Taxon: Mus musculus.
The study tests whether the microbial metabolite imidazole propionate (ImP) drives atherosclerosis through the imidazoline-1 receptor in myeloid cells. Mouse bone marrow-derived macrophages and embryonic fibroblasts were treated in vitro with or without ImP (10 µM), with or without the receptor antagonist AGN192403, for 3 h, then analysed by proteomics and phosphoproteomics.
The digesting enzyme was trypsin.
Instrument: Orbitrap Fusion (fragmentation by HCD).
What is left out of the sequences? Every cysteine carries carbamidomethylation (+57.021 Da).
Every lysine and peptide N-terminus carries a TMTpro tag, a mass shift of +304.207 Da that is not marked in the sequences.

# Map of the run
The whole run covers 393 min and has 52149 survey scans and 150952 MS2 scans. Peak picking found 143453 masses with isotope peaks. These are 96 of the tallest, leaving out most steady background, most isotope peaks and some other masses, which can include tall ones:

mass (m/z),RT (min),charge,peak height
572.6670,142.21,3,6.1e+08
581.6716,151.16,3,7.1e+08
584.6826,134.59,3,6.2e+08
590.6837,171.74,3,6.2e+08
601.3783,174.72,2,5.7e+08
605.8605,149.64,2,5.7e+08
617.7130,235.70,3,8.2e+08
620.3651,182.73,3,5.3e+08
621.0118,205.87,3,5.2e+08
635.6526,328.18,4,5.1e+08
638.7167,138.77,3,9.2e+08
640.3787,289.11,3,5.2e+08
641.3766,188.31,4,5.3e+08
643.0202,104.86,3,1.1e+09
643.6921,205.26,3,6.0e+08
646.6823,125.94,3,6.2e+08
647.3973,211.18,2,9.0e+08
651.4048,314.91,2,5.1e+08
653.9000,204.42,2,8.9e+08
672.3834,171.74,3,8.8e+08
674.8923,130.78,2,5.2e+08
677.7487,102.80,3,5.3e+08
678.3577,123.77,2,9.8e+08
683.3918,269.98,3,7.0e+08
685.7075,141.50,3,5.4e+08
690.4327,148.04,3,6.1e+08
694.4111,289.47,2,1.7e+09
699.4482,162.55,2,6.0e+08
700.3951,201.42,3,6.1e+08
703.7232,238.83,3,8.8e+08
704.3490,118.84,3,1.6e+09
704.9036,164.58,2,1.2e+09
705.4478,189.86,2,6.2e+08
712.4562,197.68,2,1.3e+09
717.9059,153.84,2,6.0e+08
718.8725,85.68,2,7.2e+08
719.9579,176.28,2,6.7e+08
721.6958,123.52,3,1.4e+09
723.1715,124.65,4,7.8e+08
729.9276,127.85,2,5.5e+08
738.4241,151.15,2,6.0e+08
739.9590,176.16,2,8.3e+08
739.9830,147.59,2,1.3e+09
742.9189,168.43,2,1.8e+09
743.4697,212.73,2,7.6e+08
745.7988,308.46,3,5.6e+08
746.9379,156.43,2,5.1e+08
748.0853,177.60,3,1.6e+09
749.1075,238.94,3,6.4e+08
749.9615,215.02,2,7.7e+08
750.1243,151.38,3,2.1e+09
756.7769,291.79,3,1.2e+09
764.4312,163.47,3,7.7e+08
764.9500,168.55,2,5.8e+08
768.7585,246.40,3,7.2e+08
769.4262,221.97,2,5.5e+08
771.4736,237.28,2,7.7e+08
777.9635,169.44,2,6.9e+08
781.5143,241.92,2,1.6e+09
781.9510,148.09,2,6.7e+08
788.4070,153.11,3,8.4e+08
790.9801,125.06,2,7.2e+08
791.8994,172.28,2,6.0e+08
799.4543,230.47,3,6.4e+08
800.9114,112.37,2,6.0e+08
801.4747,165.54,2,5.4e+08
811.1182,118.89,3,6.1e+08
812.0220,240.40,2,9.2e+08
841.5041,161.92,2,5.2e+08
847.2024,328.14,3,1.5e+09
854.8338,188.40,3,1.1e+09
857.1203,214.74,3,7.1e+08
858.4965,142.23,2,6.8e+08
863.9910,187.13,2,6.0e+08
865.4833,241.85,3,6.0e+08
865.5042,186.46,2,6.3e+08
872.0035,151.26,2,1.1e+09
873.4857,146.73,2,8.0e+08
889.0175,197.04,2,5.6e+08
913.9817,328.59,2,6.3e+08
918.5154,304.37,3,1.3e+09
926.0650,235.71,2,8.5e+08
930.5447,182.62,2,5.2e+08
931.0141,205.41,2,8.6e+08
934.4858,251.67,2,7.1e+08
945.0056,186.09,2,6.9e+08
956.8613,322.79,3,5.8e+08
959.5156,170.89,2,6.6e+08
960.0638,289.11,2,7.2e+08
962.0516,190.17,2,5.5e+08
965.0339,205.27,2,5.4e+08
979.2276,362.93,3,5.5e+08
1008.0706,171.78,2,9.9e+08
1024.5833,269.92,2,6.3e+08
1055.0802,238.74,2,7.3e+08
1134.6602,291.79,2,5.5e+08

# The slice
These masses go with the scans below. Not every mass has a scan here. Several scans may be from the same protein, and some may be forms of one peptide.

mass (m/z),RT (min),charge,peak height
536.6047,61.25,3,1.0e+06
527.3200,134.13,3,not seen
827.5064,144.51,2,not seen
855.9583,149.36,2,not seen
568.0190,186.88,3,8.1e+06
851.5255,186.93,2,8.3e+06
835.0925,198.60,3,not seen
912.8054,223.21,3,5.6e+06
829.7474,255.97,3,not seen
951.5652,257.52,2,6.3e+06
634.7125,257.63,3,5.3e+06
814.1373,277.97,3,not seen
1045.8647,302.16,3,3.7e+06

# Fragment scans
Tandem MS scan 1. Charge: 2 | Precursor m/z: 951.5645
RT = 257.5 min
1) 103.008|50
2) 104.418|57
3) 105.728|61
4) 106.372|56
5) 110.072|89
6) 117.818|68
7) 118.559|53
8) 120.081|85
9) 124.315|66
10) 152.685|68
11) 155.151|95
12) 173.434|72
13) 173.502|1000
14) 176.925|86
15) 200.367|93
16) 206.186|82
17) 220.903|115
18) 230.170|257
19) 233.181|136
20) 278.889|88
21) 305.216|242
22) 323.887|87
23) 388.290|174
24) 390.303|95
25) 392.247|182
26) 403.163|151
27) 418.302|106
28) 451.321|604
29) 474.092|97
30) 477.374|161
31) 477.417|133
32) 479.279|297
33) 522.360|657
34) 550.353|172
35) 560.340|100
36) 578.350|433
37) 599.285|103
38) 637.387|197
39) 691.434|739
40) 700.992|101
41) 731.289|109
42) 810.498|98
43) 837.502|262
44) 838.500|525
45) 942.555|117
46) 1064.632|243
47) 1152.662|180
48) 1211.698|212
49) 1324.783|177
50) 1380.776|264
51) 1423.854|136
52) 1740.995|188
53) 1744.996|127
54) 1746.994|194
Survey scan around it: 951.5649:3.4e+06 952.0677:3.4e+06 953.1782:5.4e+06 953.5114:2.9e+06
Top hit: SSVLFLNSLDAK, near certain
Fragment annotation: 120.08 F immonium | 305.22 intact tag | 392.25 b1 | 451.32 y1 | 479.28 b2 | 522.36 y2 | 550.35 a3 | 560.34 b3-H2O | 578.35 b3 | 637.39 y3 | 691.43 b4 | 837.50 y5 | 838.50 b5 | 942.56 p-H2O 2+ | 1064.63 y7 | 1152.66 b8 | 1211.70 y8 | 1324.78 y9 | 1380.78 b10 | 1423.85 y10

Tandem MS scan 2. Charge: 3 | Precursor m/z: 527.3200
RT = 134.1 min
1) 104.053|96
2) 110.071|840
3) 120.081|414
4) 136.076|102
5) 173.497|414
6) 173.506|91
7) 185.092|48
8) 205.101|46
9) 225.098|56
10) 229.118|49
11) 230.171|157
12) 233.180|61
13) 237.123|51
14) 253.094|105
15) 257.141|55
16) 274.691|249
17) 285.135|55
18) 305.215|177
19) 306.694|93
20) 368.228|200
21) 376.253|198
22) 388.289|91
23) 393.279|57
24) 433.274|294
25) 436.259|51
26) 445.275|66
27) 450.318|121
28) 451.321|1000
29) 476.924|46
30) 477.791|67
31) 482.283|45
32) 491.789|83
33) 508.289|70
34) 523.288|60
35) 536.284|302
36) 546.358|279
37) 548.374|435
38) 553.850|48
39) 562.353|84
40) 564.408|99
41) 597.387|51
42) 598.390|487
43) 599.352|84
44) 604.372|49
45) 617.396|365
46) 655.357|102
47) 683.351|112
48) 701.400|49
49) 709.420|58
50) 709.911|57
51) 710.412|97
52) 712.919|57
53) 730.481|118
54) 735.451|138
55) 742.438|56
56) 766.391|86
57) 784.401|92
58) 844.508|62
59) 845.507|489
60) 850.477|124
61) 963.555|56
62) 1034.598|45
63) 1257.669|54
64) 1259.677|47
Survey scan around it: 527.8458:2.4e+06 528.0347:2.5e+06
Top hit: QLALDHFK, near certain
Fragment annotation: 110.07 H immonium | 120.08 F immonium | 225.10 int(DH-CO) | 229.12 int(LD) | 253.09 int(DH) | 257.14 int(HF-CO) | 285.14 int(HF) | 305.22 intact tag | 368.23 y3 2+ | 433.27 b1 | 451.32 y1 | 482.28 y5 2+ | 491.79 b6 2+ | 546.36 b2 | 598.39 y2 | 617.40 b3 | 730.48 b4 | 735.45 y3 | 845.51 b5 | 850.48 y4 | 963.56 y5 | 1034.60 y6

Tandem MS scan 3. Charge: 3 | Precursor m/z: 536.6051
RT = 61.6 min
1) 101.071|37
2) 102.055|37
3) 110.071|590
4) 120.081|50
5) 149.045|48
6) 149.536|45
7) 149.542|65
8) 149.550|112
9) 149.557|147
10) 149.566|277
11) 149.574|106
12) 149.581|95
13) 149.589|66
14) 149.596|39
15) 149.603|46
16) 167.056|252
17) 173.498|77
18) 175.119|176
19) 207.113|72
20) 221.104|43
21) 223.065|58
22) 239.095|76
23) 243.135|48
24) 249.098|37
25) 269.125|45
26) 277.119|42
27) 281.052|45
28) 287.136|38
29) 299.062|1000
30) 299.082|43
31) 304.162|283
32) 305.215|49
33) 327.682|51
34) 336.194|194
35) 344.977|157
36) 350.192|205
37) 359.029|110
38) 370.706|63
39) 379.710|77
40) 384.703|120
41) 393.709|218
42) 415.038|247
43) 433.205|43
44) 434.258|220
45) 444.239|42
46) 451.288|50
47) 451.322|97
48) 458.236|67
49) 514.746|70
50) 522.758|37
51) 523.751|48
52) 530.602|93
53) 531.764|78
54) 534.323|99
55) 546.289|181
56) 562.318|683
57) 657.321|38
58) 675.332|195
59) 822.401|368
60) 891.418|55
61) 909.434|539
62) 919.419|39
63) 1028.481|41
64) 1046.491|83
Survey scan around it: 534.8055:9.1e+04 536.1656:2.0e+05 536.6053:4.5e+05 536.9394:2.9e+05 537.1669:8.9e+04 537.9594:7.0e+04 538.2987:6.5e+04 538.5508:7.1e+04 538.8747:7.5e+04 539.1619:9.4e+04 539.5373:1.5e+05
Top hit: EQHSFELEER, near certain
Fragment annotation: 101.07 Q immonium | 102.06 E immonium | 110.07 H immonium | 120.08 F immonium | 175.12 y1 | 243.14 int(EL) | 277.12 int(FE) | 287.14 y2-NH3 | 304.16 y2 | 305.22 intact tag | 350.19 b3 2+ | 384.70 b4-H2O 2+ | 393.71 b4 2+ | 433.21 y3 | 434.26 b1 | 458.24 b5-H2O 2+ | 514.75 y8-H2O 2+ | 522.76 b6-H2O 2+ | 523.75 y8 2+ | 530.60 p-H2O 3+ | 531.76 b6 2+ | 534.32 a2 | 546.29 y4 | 562.32 b2 | 657.32 y5-H2O | 675.33 y5 | 822.40 y6 | 891.42 y7-H2O | 909.43 y7 | 1028.48 y8-H2O | 1046.49 y8

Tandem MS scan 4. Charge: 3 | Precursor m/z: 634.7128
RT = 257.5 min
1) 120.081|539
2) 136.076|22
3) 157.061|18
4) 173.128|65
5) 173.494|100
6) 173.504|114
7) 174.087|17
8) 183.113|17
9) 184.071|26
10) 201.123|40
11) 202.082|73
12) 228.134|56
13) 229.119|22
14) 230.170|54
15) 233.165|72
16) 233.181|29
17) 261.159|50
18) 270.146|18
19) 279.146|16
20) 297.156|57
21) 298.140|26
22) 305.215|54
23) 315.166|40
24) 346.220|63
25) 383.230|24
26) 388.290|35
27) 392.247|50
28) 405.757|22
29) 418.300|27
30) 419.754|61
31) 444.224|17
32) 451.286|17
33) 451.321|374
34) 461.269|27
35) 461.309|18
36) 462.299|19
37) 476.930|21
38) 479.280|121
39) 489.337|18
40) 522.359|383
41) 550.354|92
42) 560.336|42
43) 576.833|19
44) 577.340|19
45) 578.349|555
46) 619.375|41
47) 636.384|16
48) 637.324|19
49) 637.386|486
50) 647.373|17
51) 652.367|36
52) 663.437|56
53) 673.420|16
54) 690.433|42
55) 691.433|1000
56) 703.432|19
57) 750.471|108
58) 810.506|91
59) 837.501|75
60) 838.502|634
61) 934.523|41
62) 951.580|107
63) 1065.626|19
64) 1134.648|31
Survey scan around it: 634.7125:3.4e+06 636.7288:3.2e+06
Same neutral mass as scan 1, at another charge and at about the same time. Recurring here: scan 1's b2, b3, b4, b5, y1, y2, y3 and y5.
Top hit: SSVLFLNSLDAK, near certain
Fragment annotation: 120.08 F immonium | 173.13 int(SL-CO) | 174.09 int(NS-CO) | 183.11 int(SL-H2O) | 184.07 int(NS-H2O) | 201.12 int(SL) | 202.08 int(NS) | 228.13 int(LN) | 229.12 int(LD) | 233.17 int(LF-CO) | 261.16 int(LF) | 297.16 int(LNS-H2O) | 305.22 intact tag | 315.17 int(LNS) | 392.25 b1 | 451.29 a2 | 451.32 y1 | 461.27 b2-H2O | 479.28 b2 | 522.36 y2 | 550.35 a3 | 560.34 b3-H2O | 578.35 b3 | 619.38 y3-H2O | 637.39 y3 | 663.44 a4 | 673.42 b4-H2O | 691.43 b4 | 750.47 y4 | 810.51 a5 | 837.50 y5 | 838.50 b5 | 934.52 y6-NH3 | 951.58 b6 | 1065.63 b7 | 1134.65 b8-H2O

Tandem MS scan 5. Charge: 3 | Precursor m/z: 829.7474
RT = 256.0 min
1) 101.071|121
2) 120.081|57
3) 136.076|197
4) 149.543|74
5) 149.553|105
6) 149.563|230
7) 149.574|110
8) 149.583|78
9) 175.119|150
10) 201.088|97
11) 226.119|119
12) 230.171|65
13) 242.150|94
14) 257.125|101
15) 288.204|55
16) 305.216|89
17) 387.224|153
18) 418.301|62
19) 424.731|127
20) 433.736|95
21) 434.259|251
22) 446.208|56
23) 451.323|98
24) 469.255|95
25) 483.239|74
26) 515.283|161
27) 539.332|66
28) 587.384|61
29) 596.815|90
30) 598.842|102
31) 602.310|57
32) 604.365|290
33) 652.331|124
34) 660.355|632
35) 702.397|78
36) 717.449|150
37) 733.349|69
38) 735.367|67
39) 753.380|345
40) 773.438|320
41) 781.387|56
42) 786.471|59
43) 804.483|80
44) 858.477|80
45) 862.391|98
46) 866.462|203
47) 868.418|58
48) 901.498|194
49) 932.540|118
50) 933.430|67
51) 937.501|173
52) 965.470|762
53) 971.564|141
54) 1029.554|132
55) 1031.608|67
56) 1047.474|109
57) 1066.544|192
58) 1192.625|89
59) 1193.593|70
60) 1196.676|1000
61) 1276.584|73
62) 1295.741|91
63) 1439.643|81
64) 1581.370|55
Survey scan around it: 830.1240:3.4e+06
Top hit: TMDTLAEVEDIPSSQDLYR, near certain
Fragment annotation: 101.07 Q immonium | 136.08 Y immonium | 175.12 y1 | 305.22 intact tag | 483.24 y8 2+ | 652.33 b3 | 735.37 b4-H2O | 753.38 b4 | 781.39 y6 | 866.46 b5 | 868.42 y7 | 937.50 b6 | 965.47 y8 | 1066.54 b7 | 1193.59 y10

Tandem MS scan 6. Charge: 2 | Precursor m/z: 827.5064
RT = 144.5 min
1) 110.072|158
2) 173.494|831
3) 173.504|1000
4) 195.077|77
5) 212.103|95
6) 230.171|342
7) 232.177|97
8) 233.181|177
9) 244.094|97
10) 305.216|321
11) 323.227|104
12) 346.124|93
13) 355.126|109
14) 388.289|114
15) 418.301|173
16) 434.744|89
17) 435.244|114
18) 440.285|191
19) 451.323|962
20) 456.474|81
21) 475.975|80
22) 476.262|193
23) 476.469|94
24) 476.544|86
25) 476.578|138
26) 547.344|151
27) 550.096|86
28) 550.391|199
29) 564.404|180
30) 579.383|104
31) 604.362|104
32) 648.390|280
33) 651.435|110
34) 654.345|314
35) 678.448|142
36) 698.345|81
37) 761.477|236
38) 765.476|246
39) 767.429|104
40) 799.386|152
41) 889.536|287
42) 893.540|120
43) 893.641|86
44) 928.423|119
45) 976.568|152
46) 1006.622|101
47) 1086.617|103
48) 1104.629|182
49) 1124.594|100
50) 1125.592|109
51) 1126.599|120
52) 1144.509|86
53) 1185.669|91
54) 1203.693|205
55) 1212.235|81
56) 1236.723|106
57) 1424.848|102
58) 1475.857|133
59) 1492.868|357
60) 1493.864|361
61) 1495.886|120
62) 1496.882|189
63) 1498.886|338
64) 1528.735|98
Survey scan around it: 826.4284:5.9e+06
Top hit: LETLQSQVK, near certain
Fragment annotation: 305.22 intact tag | 418.30 b1 | 451.32 y1 | 547.34 b2 | 550.39 y2 | 648.39 b3 | 678.45 y3 | 761.48 b4 | 765.48 y4 | 889.54 b5 | 893.54 y5 | 976.57 b6 | 1006.62 y6 | 1086.62 b7-H2O | 1104.63 b7 | 1203.69 b8 | 1236.72 y8
Looks chimeric with: YADLTEDQLPSCESLK/3 at m/z 826.43, with 564.40 y2 | 651.44 y3 | 654.35 b3 | 767.43 b4 | 1124.59 y7

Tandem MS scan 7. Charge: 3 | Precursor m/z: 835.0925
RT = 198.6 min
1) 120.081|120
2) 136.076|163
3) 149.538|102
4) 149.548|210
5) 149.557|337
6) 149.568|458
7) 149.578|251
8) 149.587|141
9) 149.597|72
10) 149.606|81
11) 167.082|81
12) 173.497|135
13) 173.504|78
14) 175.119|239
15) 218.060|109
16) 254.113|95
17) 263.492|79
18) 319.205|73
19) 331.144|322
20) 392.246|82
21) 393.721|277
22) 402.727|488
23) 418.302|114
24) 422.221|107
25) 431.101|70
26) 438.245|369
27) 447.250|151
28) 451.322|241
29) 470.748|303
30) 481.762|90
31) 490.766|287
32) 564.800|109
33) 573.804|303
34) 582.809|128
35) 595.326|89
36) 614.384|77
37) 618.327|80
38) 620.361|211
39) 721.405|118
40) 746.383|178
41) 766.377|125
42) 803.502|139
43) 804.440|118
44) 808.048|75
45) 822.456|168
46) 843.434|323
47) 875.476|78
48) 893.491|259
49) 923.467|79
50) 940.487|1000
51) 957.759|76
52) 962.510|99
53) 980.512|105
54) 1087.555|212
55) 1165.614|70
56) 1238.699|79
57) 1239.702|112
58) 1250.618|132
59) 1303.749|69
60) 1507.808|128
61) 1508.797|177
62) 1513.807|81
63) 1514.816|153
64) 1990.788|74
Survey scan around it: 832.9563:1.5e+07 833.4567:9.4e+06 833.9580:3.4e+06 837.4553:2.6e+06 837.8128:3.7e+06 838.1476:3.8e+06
Top hit: SLDTTASTTAYFPPGATLNDR, near certain
Fragment annotation: 120.08 F immonium | 136.08 Y immonium | 175.12 y1 | 392.25 b1 | 422.22 y8 2+ | 470.75 y9 2+ | 618.33 y5 | 620.36 b3 | 721.41 b4 | 746.38 y7 | 804.44 b5-H2O | 822.46 b5 | 843.43 y8 | 875.48 b6-H2O | 893.49 b6 | 923.47 y9-NH3 | 940.49 y9 | 962.51 b7-H2O | 1087.56 y10 | 1250.62 y11

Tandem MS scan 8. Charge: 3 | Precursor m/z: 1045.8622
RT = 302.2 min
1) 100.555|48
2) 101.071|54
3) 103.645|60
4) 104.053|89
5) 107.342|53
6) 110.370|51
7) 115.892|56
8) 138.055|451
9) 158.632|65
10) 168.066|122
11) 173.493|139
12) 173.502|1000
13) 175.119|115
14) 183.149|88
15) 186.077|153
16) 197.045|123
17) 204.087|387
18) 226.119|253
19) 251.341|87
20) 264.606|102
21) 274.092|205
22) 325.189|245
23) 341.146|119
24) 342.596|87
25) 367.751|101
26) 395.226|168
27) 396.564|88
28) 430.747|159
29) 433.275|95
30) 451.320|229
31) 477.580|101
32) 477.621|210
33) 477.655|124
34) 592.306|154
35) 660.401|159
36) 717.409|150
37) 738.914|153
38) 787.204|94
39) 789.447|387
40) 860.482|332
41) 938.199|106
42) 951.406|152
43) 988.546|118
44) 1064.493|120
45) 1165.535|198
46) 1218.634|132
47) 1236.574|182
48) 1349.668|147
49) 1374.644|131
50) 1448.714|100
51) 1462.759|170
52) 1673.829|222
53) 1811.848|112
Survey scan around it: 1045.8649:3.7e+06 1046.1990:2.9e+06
Top hit: QVQEAQETLMPQVLATLEDDSQTTR, near certain
Fragment annotation: 101.07 Q immonium | 104.05 M immonium | 175.12 y1 | 325.19 int(PQV) | 433.28 b1 | 592.31 y5 | 660.40 b3 | 789.45 b4 | 860.48 b5 | 951.41 y8 | 988.55 b6 | 1064.49 y9 | 1165.54 y10 | 1218.63 b8 | 1236.57 y11 | 1349.67 y12 | 1448.71 y13 | 1462.76 b10 | 1673.83 y15

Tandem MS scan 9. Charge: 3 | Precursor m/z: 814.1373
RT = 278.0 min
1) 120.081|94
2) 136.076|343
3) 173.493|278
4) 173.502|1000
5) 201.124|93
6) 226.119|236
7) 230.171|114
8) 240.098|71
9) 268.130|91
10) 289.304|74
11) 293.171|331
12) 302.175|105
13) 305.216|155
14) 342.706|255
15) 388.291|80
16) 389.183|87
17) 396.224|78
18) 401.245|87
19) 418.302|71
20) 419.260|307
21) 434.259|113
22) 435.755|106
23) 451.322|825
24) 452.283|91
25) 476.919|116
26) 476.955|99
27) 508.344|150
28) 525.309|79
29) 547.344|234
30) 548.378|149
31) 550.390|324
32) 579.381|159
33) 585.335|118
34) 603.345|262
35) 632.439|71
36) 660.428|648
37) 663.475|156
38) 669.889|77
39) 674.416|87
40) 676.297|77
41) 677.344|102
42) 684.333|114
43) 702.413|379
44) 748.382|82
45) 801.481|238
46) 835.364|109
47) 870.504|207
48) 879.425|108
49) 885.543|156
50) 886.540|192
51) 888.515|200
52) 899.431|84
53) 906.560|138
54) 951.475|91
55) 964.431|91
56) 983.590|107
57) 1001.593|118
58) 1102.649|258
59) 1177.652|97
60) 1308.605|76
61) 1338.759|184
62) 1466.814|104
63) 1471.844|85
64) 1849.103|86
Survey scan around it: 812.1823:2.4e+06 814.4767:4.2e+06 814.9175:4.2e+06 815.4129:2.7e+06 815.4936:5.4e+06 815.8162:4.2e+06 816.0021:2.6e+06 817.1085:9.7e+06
Top hit: NPSVVSLTPSTFNELVK, near certain
Fragment annotation: 120.08 F immonium | 302.18 int(SLT) | 305.22 intact tag | 419.26 b1 | 451.32 y1 | 550.39 y2 | 585.34 b3-H2O | 603.35 b3 | 663.48 y3 | 669.89 y9 2+ | 674.42 a4 | 676.30 int(PSTFNE) | 702.41 b4 | 801.48 b5 | 870.50 b6-H2O | 888.52 b6 | 906.56 y5 | 983.59 b7-H2O | 1001.59 b7 | 1102.65 b8 | 1338.76 y9

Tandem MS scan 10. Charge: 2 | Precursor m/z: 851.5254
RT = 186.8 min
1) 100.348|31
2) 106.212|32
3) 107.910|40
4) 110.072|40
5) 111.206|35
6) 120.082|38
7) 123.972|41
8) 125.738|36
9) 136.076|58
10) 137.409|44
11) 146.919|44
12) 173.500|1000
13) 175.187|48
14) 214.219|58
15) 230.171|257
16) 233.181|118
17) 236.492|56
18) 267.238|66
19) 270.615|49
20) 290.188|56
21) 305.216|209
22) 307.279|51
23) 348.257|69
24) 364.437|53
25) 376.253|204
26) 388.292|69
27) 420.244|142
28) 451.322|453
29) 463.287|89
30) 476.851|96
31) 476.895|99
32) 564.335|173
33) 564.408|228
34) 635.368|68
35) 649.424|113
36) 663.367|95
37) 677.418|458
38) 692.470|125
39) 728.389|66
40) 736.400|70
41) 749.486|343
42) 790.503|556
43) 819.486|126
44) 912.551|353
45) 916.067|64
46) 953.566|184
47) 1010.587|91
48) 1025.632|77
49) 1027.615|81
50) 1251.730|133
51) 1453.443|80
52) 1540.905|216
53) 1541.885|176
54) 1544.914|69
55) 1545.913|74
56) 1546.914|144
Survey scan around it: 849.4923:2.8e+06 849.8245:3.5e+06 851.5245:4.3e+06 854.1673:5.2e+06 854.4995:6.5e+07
Top hit: ASTLLYGQLK, near certain
Fragment annotation: 136.08 Y immonium | 305.22 intact tag | 348.26 a1 | 376.25 b1 | 451.32 y1 | 463.29 b2 | 564.34 b3 | 564.41 y2 | 649.42 a4 | 677.42 b4 | 692.47 y3 | 749.49 y4 | 790.50 b5 | 912.55 y5 | 953.57 b6 | 1010.59 b7 | 1025.63 y6 | 1251.73 b9

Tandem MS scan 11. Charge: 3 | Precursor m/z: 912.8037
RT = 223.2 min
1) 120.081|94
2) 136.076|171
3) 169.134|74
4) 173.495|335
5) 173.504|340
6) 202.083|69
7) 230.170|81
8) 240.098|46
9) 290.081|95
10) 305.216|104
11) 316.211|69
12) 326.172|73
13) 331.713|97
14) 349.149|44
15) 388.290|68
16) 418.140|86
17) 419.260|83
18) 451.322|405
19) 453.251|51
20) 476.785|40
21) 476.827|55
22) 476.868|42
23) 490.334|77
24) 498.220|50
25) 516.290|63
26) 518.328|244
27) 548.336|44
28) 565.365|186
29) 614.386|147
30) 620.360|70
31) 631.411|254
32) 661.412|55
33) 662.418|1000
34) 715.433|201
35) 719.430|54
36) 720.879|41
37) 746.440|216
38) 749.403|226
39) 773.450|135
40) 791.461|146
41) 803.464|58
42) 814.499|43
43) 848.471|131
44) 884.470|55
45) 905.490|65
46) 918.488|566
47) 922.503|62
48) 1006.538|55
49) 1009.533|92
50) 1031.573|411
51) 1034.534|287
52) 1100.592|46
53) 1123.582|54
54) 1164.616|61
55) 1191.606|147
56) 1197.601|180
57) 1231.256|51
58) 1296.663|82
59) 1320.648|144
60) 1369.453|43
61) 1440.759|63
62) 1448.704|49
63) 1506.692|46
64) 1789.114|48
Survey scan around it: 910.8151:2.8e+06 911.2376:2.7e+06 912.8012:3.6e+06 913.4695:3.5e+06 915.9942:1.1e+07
Top hit: ISDVEGEYVPVEGDEVTYK, near certain
Fragment annotation: 136.08 Y immonium | 305.22 intact tag | 326.17 int(PVE) | 451.32 y1 | 498.22 int(PVEGD) | 614.39 y2 | 620.36 b3 | 715.43 y3 | 719.43 b4 | 720.88 y10 2+ | 814.50 y4 | 848.47 b5 | 905.49 b6 | 1006.54 a7 | 1034.53 b7 | 1197.60 b8 | 1296.66 b9 | 1440.76 y10

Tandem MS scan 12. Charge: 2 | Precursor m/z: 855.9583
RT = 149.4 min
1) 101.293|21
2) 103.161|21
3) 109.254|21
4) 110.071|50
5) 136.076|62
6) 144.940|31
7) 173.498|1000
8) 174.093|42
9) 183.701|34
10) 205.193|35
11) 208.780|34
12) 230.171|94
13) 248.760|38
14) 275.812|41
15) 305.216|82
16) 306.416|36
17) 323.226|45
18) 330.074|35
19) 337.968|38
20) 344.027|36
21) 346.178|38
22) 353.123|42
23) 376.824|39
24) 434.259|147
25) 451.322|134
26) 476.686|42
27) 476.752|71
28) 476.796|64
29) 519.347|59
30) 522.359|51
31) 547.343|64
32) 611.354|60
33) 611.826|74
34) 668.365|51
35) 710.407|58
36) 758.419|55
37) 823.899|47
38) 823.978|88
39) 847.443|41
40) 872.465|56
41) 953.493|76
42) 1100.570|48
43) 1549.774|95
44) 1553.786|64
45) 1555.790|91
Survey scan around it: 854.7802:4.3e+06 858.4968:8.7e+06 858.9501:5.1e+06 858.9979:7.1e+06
Top hit: ELYENFCK, near certain
Fragment annotation: 136.08 Y immonium | 305.22 intact tag | 434.26 b1 | 451.32 y1 | 519.35 a2 | 547.34 b2 | 611.35 y2 | 710.41 b3 | 758.42 y3 | 847.44 p-NH3 2+ | 872.47 y4 | 953.49 b5 | 1100.57 b6

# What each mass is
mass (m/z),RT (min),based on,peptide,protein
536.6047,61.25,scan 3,EQHSFELEER,Atl3
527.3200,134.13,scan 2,QLALDHFK,Atl3
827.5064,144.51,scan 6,LETLQSQVK,Dnajc10
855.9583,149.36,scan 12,ELYENFCK,Atl3
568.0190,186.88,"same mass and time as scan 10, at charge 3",ASTLLYGQLK,Dnajc10
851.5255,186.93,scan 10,ASTLLYGQLK,Dnajc10
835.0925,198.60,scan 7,SLDTTASTTAYFPPGATLNDR,Dnajc10
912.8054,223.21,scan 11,ISDVEGEYVPVEGDEVTYK,Carhsp1
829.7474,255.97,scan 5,TMDTLAEVEDIPSSQDLYR,Dnaaf5
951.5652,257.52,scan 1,SSVLFLNSLDAK,Dnajc10
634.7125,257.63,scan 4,SSVLFLNSLDAK,Dnajc10
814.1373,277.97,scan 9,NPSVVSLTPSTFNELVK,Dnajc10
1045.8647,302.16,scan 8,QVQEAQETLMPQVLATLEDDSQTTR,Dnaaf5

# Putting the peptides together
- Scans 1, 4, 6, 7, 9 and 10: 5 peptides of DnaJ homolog subfamily C member 10 (Dnajc10, Q9DC23). These scans cover residues 303-323, 326-337, 493-502, 555-571 and 779-787 of its 793 residues.
- Scans 2, 3 and 12: 3 peptides of Atlastin-3 (Atl3, Q91YH5). These scans cover residues 35-44, 392-399 and 423-430 of its 541 residues.
- Scans 5 and 8: 2 peptides of Dynein axonemal assembly factor 5 (Dnaaf5, B9EJR8). These scans cover residues 540-558 and 692-716 of its 853 residues.